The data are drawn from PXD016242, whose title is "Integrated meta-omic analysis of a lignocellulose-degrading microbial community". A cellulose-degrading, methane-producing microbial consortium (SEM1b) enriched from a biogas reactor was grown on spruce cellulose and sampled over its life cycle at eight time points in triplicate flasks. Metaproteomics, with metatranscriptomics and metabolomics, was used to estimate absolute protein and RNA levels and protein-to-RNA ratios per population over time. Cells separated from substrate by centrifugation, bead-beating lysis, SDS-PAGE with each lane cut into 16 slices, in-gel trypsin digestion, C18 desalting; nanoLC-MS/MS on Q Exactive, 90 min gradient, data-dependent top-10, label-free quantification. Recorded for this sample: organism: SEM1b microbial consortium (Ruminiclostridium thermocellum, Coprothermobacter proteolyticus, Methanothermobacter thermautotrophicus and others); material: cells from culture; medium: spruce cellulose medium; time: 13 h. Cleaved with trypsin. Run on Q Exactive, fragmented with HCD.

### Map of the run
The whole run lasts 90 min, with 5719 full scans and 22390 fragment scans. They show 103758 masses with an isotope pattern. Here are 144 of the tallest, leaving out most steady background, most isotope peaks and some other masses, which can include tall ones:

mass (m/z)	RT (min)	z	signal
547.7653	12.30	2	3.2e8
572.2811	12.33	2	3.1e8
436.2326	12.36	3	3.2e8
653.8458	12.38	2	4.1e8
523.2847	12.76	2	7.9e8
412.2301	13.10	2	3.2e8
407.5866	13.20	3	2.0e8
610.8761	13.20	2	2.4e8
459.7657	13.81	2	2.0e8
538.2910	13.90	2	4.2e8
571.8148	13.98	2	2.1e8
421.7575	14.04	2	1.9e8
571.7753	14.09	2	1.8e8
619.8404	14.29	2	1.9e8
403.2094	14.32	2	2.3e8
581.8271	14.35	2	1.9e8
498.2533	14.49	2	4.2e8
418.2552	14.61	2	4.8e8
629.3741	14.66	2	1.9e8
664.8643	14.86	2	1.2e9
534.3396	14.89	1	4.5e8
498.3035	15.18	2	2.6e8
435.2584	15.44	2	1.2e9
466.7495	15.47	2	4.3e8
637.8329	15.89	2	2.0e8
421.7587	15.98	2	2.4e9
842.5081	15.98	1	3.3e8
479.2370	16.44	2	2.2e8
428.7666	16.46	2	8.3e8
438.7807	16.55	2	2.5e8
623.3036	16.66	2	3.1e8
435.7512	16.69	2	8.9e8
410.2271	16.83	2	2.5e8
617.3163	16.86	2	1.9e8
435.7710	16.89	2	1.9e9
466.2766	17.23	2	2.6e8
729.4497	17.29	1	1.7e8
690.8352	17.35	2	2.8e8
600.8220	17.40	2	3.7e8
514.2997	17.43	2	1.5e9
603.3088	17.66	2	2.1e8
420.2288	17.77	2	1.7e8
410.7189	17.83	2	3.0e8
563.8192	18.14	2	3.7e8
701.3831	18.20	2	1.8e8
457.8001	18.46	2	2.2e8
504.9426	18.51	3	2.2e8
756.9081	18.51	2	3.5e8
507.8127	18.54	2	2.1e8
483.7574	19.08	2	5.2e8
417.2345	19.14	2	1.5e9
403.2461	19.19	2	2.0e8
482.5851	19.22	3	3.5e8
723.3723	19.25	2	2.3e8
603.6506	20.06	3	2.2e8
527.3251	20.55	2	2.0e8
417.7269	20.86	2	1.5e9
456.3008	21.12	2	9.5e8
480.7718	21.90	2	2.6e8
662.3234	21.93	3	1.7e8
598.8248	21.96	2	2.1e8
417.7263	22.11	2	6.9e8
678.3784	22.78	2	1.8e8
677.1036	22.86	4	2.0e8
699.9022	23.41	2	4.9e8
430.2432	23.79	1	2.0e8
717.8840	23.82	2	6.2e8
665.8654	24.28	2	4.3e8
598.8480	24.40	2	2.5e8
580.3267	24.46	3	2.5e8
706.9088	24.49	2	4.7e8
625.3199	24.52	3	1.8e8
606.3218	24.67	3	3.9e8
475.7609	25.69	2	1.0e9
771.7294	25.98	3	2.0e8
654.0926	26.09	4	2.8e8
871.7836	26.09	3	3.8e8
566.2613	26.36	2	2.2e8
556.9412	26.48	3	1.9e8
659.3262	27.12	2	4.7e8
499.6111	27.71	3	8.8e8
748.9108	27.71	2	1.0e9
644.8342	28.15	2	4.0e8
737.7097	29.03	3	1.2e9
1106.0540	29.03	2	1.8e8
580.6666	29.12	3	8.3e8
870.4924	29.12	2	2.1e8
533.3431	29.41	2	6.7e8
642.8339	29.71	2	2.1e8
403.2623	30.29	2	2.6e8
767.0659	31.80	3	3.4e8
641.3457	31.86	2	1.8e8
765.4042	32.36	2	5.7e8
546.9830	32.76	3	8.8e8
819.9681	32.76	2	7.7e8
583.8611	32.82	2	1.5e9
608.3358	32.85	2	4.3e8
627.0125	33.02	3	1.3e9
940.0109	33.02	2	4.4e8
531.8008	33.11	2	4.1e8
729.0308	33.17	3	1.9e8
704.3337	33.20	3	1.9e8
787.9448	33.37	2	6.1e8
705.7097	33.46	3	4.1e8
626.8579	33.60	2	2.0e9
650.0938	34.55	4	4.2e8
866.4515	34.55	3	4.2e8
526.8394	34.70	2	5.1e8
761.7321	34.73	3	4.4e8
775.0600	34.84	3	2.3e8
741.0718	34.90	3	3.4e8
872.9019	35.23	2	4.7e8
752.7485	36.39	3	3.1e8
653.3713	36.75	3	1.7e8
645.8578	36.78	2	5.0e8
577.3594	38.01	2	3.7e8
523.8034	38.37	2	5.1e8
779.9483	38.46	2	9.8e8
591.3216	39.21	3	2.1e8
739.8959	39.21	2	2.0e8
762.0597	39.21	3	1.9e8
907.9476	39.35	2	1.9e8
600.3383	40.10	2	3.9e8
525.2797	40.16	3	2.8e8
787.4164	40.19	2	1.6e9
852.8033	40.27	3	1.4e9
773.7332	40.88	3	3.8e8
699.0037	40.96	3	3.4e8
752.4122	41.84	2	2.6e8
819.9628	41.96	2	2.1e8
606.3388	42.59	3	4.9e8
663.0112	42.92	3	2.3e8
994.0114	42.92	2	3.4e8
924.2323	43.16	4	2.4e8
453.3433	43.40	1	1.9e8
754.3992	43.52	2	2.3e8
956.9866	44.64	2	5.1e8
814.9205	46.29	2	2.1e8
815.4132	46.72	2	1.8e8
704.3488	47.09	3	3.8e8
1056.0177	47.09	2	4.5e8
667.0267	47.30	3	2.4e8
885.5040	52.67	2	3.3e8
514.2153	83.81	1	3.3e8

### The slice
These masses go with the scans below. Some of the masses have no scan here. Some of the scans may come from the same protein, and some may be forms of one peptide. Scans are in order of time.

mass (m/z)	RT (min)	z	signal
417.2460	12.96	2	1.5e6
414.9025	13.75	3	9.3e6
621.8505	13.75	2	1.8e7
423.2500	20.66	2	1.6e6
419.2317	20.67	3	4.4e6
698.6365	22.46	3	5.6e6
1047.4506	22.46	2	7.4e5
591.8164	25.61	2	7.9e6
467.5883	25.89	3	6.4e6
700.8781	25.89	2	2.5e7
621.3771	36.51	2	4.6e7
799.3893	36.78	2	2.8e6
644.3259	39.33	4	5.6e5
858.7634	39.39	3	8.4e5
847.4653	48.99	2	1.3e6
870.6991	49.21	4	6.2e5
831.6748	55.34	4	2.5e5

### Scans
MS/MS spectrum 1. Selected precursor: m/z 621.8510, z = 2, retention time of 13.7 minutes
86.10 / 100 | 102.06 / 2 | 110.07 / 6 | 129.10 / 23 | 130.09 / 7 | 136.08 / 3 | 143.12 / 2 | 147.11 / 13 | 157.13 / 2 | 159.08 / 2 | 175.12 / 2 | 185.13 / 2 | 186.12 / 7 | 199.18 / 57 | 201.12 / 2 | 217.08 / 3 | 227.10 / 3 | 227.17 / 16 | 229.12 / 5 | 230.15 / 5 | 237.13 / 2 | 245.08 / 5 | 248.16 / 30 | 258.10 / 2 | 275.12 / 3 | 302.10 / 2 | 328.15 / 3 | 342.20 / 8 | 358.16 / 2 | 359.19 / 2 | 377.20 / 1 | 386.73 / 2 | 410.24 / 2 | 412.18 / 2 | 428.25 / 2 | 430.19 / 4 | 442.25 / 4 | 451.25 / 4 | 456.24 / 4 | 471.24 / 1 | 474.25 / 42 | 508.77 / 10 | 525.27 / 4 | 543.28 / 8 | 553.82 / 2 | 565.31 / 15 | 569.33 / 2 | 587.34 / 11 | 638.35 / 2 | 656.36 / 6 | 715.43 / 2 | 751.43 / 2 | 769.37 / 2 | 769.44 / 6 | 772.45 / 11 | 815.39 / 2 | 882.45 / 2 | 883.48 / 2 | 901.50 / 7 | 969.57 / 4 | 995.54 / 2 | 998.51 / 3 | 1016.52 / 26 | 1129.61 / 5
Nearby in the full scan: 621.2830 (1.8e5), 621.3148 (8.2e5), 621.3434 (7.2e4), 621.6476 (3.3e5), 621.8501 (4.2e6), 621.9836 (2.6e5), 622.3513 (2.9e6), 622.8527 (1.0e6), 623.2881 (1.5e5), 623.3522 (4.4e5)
Plausible peptides:
* ILDEGKLPETK | 99%
Source protein: N-acetyl-gamma-glutamyl-phosphate reductase (argC, A3DGK5, Acetivibrio thermocellus)
What each peak is:
86.10,L/I immonium
102.06,E immonium
129.10,y1-18
130.09,y1-17
147.11,y1
186.12,internal GK
199.18,a2
201.12,internal LD-28
217.08,internal DE-28
227.10,internal PE
227.17,b2
229.12,internal LD
230.15,y2-18
245.08,internal DE
248.16,y2
302.10,internal DEG
328.15,internal PET
342.20,b3
358.16,internal LDE
359.19,y3-18
377.20,y3
386.73,y7^2
428.25,internal EGKL
430.19,internal DEGK
442.25,y8-18^2
451.25,y8^2
456.24,y4-18
471.24,b4
474.25,y4
508.77,y9^2
565.31,y10^2
569.33,y5-18
587.34,y5
638.35,b6-18
656.36,b6
715.43,y6
751.43,b7-18
769.44,b7
772.45,y7
883.48,y8-18
901.50,y8
995.54,b9
998.51,y9-18
1016.52,y9
1129.61,y10

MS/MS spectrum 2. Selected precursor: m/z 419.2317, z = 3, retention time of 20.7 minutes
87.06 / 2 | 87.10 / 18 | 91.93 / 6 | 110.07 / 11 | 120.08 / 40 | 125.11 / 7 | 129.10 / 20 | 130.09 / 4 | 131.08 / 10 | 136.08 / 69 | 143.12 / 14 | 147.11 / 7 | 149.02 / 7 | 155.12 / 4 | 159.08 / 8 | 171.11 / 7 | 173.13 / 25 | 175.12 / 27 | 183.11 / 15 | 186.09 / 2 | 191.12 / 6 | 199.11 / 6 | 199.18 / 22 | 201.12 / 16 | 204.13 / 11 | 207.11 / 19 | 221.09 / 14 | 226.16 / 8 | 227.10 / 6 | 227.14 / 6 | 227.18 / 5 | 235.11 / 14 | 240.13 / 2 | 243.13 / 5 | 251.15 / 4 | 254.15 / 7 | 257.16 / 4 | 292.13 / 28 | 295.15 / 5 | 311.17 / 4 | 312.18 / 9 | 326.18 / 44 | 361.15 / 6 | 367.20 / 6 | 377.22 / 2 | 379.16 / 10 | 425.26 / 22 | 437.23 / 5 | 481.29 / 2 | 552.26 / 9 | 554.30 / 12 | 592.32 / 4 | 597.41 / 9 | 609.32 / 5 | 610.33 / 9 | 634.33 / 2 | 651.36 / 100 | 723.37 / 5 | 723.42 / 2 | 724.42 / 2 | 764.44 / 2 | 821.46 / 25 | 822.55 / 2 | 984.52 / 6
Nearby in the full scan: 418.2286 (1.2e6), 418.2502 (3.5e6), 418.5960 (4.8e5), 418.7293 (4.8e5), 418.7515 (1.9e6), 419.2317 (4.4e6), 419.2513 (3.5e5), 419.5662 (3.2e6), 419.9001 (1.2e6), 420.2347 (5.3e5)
Plausible peptides:
* LSAYGLPELHR | 99%
Source protein: N-acetyl-gamma-glutamyl-phosphate reductase (argC, A3DGK5, Acetivibrio thermocellus)
What each peak is:
110.07,H immonium
131.08,internal SA-28
136.08,Y immonium
143.12,internal GL-28
159.08,internal SA
171.11,internal GL
173.13,a2
175.12,y1
183.11,b2-18
199.11,internal PE-28
201.12,b2
207.11,internal AY-28
221.09,internal YG
227.10,internal PE
235.11,internal AY
243.13,internal EL
251.15,internal LH
254.15,b3-18
292.13,internal AYG
295.15,y2-17
312.18,y2
326.18,y5^2
379.16,internal SAYG
425.26,y3
554.30,y4
634.33,y5-17
651.36,y5
764.44,y6
821.46,y7
984.52,y8

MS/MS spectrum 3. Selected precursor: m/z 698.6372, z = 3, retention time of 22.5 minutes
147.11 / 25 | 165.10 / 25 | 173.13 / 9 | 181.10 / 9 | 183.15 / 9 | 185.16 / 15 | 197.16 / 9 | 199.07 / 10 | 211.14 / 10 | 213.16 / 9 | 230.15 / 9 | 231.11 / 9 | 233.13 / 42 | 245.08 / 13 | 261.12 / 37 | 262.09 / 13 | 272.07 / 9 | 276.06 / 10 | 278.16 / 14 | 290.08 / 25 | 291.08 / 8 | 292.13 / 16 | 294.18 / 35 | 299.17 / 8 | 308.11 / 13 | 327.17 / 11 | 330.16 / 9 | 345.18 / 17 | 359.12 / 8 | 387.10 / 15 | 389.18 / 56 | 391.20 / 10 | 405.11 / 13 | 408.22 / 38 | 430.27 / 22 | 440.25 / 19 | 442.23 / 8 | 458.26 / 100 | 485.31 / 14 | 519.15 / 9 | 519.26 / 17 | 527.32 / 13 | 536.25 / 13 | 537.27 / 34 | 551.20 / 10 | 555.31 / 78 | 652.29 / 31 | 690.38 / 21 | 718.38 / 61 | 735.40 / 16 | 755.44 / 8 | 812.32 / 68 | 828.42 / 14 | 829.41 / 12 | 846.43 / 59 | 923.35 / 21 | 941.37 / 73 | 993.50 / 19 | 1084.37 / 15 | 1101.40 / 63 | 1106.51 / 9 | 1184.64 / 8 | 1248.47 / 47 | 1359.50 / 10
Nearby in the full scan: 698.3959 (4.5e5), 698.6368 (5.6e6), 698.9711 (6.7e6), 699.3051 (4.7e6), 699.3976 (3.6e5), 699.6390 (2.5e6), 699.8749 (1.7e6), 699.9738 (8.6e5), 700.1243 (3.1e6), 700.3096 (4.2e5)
Plausible peptides:
* KTDLPYQFC[Carbamidomethyl]EC[Carbamidomethyl]DENFK | 99%
Source protein: N-acetyl-gamma-glutamyl-phosphate reductase (argC, A3DGK5, Acetivibrio thermocellus)
What each peak is:
147.11,y1
183.15,internal LP-28
211.14,internal LP
230.15,b2
233.13,internal PY-28
245.08,internal DE
261.12,internal PY
262.09,internal C[Carbamidomethyl]E-28
272.07,internal C[Carbamidomethyl]E-18
276.06,internal C[Carbamidomethyl]D
278.16,b5^2
290.08,internal C[Carbamidomethyl]E
292.13,internal YQ
294.18,y2
308.11,internal FC[Carbamidomethyl]
327.17,b3-18
330.16,internal TDL
345.18,b3
359.12,internal DEN
387.10,internal EC[Carbamidomethyl]D-18
389.18,internal PYQ
391.20,y3-17
405.11,internal EC[Carbamidomethyl]D
408.22,y3
430.27,a4
440.25,b4-18
458.26,b4
519.15,internal C[Carbamidomethyl]DEN
519.26,y4-18
527.32,a5
536.25,internal PYQF
537.27,y4
551.20,y8^2
555.31,b5
652.29,y5
690.38,a6
718.38,b6
812.32,y6
828.42,b7-18
829.41,b7-17
846.43,b7
923.35,y7-18
941.37,y7
993.50,b8
1084.37,y8-17
1101.40,y8
1248.47,y9
1359.50,y10-17

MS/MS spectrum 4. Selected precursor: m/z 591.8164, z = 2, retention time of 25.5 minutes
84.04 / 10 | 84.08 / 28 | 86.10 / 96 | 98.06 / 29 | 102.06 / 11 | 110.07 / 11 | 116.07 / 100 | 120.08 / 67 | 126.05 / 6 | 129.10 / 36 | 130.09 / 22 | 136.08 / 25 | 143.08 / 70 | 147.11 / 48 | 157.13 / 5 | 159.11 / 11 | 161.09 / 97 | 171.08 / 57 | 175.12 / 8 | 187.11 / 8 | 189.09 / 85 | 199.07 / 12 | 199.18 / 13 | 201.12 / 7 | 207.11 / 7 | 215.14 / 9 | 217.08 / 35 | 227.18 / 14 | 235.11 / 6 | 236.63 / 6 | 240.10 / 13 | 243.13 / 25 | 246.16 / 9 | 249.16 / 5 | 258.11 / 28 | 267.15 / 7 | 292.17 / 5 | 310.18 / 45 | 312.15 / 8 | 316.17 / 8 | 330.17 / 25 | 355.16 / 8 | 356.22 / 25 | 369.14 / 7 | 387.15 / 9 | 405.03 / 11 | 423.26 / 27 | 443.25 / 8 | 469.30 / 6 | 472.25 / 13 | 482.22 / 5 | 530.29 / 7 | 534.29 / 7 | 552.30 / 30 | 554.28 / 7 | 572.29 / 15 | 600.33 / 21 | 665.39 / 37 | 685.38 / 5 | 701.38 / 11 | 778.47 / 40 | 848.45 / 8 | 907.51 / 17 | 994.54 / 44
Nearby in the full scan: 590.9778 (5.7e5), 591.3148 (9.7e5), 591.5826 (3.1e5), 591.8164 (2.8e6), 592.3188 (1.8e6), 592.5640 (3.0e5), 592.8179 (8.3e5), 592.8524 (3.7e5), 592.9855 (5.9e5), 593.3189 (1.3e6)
Plausible peptides:
* STSELIELYK | 99%
Source protein: N-acetyl-gamma-glutamyl-phosphate reductase (argC, A3DGK5, Acetivibrio thermocellus)
What each peak is:
84.04,E-18 immonium
84.08,K-17 immonium
86.10,L/I immonium
102.06,E immonium
129.10,y1-18
130.09,y1-17
136.08,Y immonium
147.11,y1
161.09,a2
171.08,b2-18
189.09,b2
199.07,internal SE-18
199.18,internal LI-28
215.14,internal EL-28
217.08,internal SE
227.18,internal LI
243.13,internal EL
258.11,b3-18
292.17,y2-18
310.18,y2
312.15,internal SEL-18
330.17,internal SEL
356.22,internal ELI
387.15,b4-18
423.26,y3
443.25,internal SELI
469.30,internal LIEL
534.29,y4-18
552.30,y4
665.39,y5
778.47,y6
907.51,y7
994.54,y8

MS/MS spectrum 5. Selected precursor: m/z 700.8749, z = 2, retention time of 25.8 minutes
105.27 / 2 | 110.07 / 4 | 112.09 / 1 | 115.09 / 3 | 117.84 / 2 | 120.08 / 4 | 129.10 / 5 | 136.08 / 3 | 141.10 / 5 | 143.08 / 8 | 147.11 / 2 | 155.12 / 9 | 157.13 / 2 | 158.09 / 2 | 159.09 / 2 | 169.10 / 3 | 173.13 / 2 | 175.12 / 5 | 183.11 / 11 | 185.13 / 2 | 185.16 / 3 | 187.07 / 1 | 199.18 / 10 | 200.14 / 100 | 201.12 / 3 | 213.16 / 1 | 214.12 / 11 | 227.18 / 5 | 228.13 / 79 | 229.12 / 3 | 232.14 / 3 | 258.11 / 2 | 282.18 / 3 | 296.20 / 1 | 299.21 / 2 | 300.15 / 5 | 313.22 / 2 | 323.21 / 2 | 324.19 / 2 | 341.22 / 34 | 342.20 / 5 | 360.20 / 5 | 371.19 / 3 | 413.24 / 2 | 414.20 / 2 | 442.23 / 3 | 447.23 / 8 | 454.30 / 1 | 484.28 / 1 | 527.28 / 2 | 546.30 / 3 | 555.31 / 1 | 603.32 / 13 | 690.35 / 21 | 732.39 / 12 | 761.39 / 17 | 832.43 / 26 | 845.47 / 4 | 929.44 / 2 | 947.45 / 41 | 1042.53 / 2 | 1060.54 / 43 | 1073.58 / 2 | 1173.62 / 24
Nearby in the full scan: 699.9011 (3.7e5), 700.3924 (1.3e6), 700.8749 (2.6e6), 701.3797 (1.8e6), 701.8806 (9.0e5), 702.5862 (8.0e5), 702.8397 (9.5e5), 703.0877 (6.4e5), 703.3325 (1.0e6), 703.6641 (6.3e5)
Plausible peptides:
* NIIIDAASGVSGAGR | 90%
Source protein: N-acetyl-gamma-glutamyl-phosphate reductase (argC, A3DGK5, Acetivibrio thermocellus)
What each peak is:
112.09,R-17 immonium
115.09,internal AA-28
143.08,internal AA
158.09,y1-17
175.12,y1
187.07,internal DA
199.18,internal II-28
200.14,a2
201.12,internal ID-28
227.18,internal II
228.13,b2
229.12,internal ID
232.14,y2
258.11,internal DAA
300.15,internal IDA
313.22,a3
323.21,b3-18
324.19,b3-17
341.22,b3
342.20,internal IID
360.20,y4
371.19,internal IDAA
413.24,internal IIDA
447.23,y5
454.30,b4
546.30,y6
603.32,y7
690.35,y8
761.39,y9
832.43,y10
929.44,y11-18
947.45,y11
1042.53,y12-18
1060.54,y12
1173.62,y13

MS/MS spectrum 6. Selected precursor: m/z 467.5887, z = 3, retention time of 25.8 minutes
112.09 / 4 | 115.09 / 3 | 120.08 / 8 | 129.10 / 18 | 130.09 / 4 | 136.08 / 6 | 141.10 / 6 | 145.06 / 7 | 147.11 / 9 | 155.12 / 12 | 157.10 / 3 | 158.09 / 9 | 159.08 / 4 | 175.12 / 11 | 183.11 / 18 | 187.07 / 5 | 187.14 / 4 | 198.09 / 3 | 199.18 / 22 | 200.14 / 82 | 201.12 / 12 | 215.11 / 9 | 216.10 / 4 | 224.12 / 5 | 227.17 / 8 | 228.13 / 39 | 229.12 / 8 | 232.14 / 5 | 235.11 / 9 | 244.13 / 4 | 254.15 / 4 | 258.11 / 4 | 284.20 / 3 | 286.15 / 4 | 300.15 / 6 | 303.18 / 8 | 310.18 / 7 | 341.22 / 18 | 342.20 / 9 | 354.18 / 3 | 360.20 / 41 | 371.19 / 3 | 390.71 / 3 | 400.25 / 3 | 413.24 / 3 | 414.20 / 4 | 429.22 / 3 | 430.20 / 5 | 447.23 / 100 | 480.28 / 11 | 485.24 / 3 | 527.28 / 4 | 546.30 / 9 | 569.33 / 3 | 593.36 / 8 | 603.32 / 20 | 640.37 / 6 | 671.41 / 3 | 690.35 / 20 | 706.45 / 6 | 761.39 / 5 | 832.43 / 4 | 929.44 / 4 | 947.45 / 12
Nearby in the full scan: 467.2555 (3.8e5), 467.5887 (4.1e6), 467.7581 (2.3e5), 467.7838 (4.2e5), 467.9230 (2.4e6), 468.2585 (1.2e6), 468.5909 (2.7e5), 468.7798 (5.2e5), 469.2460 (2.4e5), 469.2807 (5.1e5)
The same neutral mass as scan 5, at another charge and at about the same time. Recurring here: scan 5's y4, y5, y6, y7, y8, y9, y10 and y11.
Plausible peptides:
* NIIIDAASGVSGAGR | 99%
Source protein: N-acetyl-gamma-glutamyl-phosphate reductase (argC, A3DGK5, Acetivibrio thermocellus)
What each peak is:
112.09,R-17 immonium
129.10,internal GV-28
145.06,internal SG
157.10,internal GV
158.09,y1-17
159.08,internal AS
175.12,y1
187.07,internal DA
198.09,internal ASG-18
199.18,internal II-28
200.14,a2
201.12,internal ID-28
215.11,y2-17
216.10,internal ASG
224.12,y5^2
227.17,internal II
228.13,b2
229.12,internal ID
232.14,y2
244.13,internal SGV
258.11,internal DAA
286.15,y3-17
300.15,internal IDA
303.18,y3
341.22,b3
342.20,internal IID
360.20,y4
371.19,internal IDAA
413.24,internal IIDA
429.22,y5-18
430.20,y5-17
447.23,y5
546.30,y6
569.33,b5
603.32,y7
640.37,b6
690.35,y8
761.39,y9
832.43,y10
929.44,y11-18
947.45,y11

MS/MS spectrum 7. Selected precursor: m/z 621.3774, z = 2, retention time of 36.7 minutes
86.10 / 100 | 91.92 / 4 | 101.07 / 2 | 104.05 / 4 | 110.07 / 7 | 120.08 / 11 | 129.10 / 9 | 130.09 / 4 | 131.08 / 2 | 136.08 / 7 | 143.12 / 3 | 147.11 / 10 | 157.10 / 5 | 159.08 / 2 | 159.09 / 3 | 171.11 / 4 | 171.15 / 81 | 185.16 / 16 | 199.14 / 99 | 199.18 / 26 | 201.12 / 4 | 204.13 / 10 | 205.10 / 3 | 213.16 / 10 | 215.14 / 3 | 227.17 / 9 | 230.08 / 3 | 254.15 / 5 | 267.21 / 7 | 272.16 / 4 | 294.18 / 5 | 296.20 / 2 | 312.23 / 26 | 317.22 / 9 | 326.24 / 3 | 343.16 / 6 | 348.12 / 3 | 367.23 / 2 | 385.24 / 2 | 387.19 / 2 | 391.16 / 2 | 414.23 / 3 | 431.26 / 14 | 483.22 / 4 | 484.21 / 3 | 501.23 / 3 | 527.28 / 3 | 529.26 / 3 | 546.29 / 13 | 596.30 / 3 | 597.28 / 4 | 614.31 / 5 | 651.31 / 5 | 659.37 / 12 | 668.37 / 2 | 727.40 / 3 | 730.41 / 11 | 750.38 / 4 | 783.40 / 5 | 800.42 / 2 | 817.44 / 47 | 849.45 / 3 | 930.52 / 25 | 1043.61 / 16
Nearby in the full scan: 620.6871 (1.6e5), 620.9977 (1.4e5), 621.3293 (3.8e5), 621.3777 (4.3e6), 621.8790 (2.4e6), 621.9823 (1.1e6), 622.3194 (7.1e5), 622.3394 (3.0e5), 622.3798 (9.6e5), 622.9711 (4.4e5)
Plausible peptides:
* VVILSAIDNLGK | 99%
Source protein: N-acetyl-gamma-glutamyl-phosphate reductase (argC, A3DGK5, Acetivibrio thermocellus)
What each peak is:
86.10,L/I immonium
129.10,y1-18
130.09,y1-17
131.08,internal SA-28
143.12,internal LG-28
147.11,y1
159.08,internal SA
171.11,internal LG
171.15,a2
185.16,internal VI-28
199.14,b2
199.18,internal IL-28
201.12,internal LS
204.13,y2
213.16,internal VI
227.17,internal IL
230.08,internal DN
254.15,internal LSA-18
272.16,internal LSA
312.23,b3
317.22,y3
326.24,internal VIL
343.16,internal IDN
385.24,internal ILSA
387.19,internal SAID
414.23,y4-17
431.26,y4
529.26,y5-17
546.29,y5
659.37,y6
730.41,y7
800.42,y8-17
817.44,y8
930.52,y9
1043.61,y10

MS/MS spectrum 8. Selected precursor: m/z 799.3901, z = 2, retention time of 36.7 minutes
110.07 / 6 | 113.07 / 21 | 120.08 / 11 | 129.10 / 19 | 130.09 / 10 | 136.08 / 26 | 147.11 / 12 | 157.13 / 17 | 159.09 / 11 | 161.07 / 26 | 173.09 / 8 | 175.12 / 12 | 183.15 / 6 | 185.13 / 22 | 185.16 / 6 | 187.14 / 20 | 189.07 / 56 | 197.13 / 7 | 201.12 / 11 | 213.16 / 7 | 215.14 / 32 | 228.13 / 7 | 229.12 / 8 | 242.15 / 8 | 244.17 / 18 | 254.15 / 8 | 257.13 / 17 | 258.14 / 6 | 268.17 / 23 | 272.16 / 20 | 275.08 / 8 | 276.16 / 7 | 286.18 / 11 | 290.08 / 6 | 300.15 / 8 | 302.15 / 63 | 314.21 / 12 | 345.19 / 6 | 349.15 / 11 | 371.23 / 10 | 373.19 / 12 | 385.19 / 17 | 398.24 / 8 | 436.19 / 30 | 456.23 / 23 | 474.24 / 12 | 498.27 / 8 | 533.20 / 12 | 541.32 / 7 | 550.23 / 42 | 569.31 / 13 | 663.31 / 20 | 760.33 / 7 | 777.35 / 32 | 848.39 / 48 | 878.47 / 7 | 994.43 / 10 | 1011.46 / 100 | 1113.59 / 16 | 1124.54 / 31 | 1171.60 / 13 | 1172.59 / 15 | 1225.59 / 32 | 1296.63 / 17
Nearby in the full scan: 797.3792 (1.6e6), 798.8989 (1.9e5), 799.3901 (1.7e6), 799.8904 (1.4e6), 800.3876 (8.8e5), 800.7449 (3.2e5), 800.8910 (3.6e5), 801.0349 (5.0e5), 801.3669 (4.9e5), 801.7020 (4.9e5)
Plausible peptides:
* GMLATIYANLNC[Carbamidomethyl]EK | 99%
Source protein: N-acetyl-gamma-glutamyl-phosphate reductase (argC, A3DGK5, Acetivibrio thermocellus)
What each peak is:
129.10,y1-18
130.09,y1-17
136.08,Y immonium
147.11,y1
157.13,internal LA-28
161.07,a2
173.09,internal AT
185.13,internal LA
187.14,internal TI-28
189.07,b2
197.13,internal TI-18
215.14,internal TI
228.13,internal NL
258.14,y2-18
268.17,internal LAT-18
275.08,internal NC[Carbamidomethyl]
276.16,y2
286.18,internal LAT
290.08,internal C[Carbamidomethyl]E
302.15,b3
345.19,a4
349.15,internal YAN
373.19,b4
436.19,y3
456.23,b5-18
474.24,b5
533.20,y4-17
550.23,y4
569.31,b6-18
663.31,y5
760.33,y6-17
777.35,y6
848.39,y7
994.43,y8-17
1011.46,y8
1124.54,y9
1225.59,y10
1296.63,y11

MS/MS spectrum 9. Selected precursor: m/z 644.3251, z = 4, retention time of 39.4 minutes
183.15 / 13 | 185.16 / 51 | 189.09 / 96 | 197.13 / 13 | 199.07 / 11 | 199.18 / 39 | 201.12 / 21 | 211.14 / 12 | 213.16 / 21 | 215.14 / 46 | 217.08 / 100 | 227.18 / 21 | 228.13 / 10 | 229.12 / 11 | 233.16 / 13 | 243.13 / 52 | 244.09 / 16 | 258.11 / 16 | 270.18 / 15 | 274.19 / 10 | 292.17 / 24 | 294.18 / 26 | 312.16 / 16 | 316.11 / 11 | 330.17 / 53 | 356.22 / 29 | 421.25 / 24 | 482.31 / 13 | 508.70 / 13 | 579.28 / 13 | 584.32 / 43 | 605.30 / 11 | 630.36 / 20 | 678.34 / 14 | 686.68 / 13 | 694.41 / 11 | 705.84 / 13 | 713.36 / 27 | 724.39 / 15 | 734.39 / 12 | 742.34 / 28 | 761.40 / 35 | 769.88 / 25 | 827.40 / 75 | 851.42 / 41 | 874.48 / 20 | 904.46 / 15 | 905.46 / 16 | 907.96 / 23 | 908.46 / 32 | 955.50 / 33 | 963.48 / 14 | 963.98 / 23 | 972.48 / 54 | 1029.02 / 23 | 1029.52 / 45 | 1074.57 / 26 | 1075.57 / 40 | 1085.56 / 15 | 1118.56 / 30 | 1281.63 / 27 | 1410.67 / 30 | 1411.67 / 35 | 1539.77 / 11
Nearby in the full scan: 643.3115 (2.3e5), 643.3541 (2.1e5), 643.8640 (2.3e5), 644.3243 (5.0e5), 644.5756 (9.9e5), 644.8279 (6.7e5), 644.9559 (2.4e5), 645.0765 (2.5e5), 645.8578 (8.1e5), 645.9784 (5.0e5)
Plausible peptides:
* STSELIELYKEYYKNEYFVR | 99%
Source protein: N-acetyl-gamma-glutamyl-phosphate reductase (argC, A3DGK5, Acetivibrio thermocellus)
What each peak is:
189.09,b2
258.11,b3-18
274.19,y2
312.16,internal SEL-18
330.17,internal SEL
356.22,internal ELI
421.25,y3
584.32,y4
705.84,y10^2
713.36,y5
769.88,y11^2
827.40,y6
851.42,y12^2
907.96,y13^2
908.46,y13^2 13C
955.50,y7
963.48,y14-18^2
963.98,y14-18^2 13C
972.48,y14^2
1029.02,y15^2
1029.52,y15^2 13C
1085.56,y16^2
1118.56,y8
1281.63,y9
1410.67,y10
1411.67,y10 13C

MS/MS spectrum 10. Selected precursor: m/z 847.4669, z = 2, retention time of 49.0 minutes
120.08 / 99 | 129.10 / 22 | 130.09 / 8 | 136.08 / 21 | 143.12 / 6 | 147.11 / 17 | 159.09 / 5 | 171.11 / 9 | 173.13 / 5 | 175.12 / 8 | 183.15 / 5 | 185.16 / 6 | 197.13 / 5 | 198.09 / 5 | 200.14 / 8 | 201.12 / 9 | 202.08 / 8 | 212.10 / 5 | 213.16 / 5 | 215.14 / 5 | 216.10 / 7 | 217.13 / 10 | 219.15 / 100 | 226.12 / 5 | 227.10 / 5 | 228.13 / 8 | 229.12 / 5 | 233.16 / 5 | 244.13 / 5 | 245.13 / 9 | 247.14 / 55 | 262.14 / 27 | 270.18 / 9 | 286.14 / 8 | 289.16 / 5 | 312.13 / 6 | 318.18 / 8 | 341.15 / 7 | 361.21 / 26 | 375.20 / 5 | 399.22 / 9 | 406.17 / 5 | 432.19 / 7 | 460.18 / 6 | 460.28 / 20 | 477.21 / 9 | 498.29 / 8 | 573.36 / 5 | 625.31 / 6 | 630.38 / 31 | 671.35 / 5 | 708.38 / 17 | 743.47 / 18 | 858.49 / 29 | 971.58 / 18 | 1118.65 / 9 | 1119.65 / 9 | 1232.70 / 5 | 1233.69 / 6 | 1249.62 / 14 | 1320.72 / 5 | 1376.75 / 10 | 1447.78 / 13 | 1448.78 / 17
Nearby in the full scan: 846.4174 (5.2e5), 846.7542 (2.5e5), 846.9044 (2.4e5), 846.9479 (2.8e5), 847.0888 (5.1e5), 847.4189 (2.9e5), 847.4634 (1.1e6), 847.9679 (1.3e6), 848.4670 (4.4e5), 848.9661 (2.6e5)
Plausible peptides:
* FVAGSNFIDIGLVVDK | 90%
Source protein: N-acetyl-gamma-glutamyl-phosphate reductase (argC, A3DGK5, Acetivibrio thermocellus)
What each peak is:
120.08,F immonium
129.10,y1-18
130.09,y1-17
143.12,internal VA-28
147.11,y1
171.11,internal VA
185.16,internal LV-28
198.09,internal AGS-18
201.12,internal ID-28
202.08,internal SN
213.16,internal LV
216.10,internal AGS
219.15,a2
228.13,internal VAG
229.12,internal ID
244.13,y2-18
247.14,b2
262.14,y2
270.18,internal GLV
286.14,internal DIG
318.18,b3
361.21,y3
375.20,b4
399.22,internal IDIG
406.17,internal GSNF
460.28,y4
573.36,y5
630.38,y6
743.47,y7
858.49,y8
971.58,y9
1118.65,y10
1119.65,y10 13C
1232.70,y11
1233.69,y11 13C
1376.75,y13
1447.78,y14
1448.78,y14 13C

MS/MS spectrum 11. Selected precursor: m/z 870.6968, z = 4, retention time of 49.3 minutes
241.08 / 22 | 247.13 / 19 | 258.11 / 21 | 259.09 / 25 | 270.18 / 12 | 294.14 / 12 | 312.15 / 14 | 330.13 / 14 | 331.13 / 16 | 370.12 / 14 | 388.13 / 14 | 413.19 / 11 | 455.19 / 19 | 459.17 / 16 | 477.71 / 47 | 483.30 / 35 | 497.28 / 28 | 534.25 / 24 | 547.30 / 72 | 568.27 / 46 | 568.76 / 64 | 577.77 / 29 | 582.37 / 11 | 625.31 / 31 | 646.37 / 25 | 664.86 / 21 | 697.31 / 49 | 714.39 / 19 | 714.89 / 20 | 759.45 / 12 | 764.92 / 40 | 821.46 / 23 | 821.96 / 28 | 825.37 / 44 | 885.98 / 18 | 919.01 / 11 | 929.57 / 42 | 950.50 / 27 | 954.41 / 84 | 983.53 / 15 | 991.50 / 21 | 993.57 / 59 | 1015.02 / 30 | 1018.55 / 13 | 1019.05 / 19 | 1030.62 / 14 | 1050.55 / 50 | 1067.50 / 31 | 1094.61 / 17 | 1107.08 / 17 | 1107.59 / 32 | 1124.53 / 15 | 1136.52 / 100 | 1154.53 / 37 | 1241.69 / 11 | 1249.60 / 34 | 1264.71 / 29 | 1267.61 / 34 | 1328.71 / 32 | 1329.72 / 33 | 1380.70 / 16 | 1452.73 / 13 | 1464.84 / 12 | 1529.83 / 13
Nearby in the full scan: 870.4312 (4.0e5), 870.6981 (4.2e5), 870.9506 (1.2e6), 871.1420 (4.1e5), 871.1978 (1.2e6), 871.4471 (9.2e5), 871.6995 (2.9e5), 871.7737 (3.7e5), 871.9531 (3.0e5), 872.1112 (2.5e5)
Plausible peptides:
* HTSEIEQELSLLAEEEITVSFTPHLVPM[Oxidation]KR | 99%
Source protein: N-acetyl-gamma-glutamyl-phosphate reductase (argC, A3DGK5, Acetivibrio thermocellus)
What each peak is:
241.08,internal EE-18
258.11,internal EQ
259.09,internal EE
330.13,internal AEE
370.12,internal EEE-18
388.13,internal EEE
413.19,b7^2
455.19,b4
459.17,internal AEEE
477.71,b8^2
483.30,y4-64
497.28,y8^2
534.25,b9^2
547.30,y4
568.27,b5
568.76,b10-18^2
577.77,b10^2
582.37,y5-64
625.31,b11-18^2
646.37,y5
664.86,y11^2
697.31,b6
714.39,y12^2
714.89,y12^2 13C
759.45,y6
764.92,y13^2
821.46,y14^2
821.96,y14^2 13C
825.37,b7
885.98,y15^2
929.57,y8-64
950.50,y16^2
954.41,b8
993.57,y8
1015.02,y17^2
1018.55,y18-64^2
1019.05,y18-64^2 13C
1030.62,y9-64
1050.55,y18^2
1067.50,b9
1094.61,y9
1107.08,y19^2
1107.59,y19^2 13C
1136.52,b10-18
1154.53,b10
1249.60,b11-18
1264.71,y11-64
1267.61,b11
1328.71,y11
1329.72,y11 13C
1380.70,b12
1464.84,y13-64

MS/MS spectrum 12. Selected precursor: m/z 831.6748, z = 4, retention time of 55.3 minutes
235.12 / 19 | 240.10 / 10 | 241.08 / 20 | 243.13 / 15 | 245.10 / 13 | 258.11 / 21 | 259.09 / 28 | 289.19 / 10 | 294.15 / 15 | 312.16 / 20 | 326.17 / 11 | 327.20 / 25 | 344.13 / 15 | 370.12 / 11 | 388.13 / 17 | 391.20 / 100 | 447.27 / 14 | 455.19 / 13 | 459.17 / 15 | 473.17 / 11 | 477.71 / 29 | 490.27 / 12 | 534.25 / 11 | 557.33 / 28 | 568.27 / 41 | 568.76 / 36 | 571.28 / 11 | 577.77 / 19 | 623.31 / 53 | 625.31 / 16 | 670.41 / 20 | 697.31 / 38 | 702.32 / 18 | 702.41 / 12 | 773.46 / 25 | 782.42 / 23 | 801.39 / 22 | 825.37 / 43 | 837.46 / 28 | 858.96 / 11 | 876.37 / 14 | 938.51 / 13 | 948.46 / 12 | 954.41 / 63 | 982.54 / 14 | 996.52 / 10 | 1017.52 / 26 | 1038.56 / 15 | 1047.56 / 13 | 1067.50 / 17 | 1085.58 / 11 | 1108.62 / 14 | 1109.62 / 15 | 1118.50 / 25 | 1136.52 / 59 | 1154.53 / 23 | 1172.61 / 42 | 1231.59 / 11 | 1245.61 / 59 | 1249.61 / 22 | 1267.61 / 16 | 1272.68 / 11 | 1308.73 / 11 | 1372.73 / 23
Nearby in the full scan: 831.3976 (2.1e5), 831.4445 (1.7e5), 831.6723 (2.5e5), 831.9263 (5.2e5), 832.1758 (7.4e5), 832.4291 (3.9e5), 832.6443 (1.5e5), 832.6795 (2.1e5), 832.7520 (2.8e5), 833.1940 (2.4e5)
Relative to scan 11, the neutral mass is about 156.09 Da lighter. Recurring here: scan 11's b7, b8, b8^2, b9, b9^2, b10, b10^2 and b11. Moved by the same mass: scan 11's y5 to 490.27 (y4 here), y8 to 837.46 (y7 here), y9 to 938.51 (y8 here), y11 to 1172.61 (y10 here).
Plausible peptides:
* HTSEIEQELSLLAEEEITVSFTPHLVPM[Oxidation]K | 99%
Source protein: N-acetyl-gamma-glutamyl-phosphate reductase (argC, A3DGK5, Acetivibrio thermocellus)
What each peak is:
235.12,internal PH
240.10,internal EQ-18
241.08,internal EE-18
243.13,internal EI
245.10,internal PM[Oxidation]
258.11,internal EQ
259.09,internal EE
294.15,y2
327.20,y3-64
370.12,internal EEE-18
388.13,internal EEE
391.20,y3
447.27,internal PHLV
455.19,b4
459.17,internal AEEE
477.71,b8^2
490.27,y4
534.25,b9^2
568.27,b5
568.76,b10-18^2
577.77,b10^2
625.31,b11-18^2
697.31,b6
825.37,b7
837.46,y7
938.51,y8
954.41,b8
1067.50,b9
1085.58,y9
1108.62,y10-64
1109.62,y10-64 13C
1136.52,b10-18
1154.53,b10
1172.61,y10
1249.61,b11-18
1267.61,b11
1308.73,y12-64
1372.73,y12

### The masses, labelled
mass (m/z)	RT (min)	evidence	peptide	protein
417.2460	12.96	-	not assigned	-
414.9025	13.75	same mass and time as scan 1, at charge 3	ILDEGKLPETK	argC
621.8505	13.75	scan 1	ILDEGKLPETK	argC
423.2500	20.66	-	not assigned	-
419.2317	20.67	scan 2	LSAYGLPELHR	argC
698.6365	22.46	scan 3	KTDLPYQFC[Carbamidomethyl]EC[Carbamidomethyl]DENFK	argC
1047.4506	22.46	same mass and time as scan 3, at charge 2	KTDLPYQFC[Carbamidomethyl]EC[Carbamidomethyl]DENFK	argC
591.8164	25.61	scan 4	STSELIELYK	argC
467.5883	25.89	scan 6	NIIIDAASGVSGAGR	argC
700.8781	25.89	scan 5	NIIIDAASGVSGAGR	argC
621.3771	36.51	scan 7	VVILSAIDNLGK	argC
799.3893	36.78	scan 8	GMLATIYANLNC[Carbamidomethyl]EK	argC
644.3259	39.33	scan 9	STSELIELYKEYYKNEYFVR	argC
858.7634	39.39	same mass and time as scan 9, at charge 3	STSELIELYKEYYKNEYFVR	argC
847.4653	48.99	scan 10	FVAGSNFIDIGLVVDK	argC
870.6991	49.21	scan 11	HTSEIEQELSLLAEEEITVSFTPHLVPM[Oxidation]KR	argC
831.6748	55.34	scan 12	HTSEIEQELSLLAEEEITVSFTPHLVPM[Oxidation]K	argC

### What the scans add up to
- Scans 1, 2, 3, 4, 5, 6, 7, 8, 9, 10, 11 and 12: 11 peptides of N-acetyl-gamma-glutamyl-phosphate reductase (argC, A3DGK5, Acetivibrio thermocellus). These scans cover residues 126-136, 172-202, 211-301 and 306-317 of its 346 residues.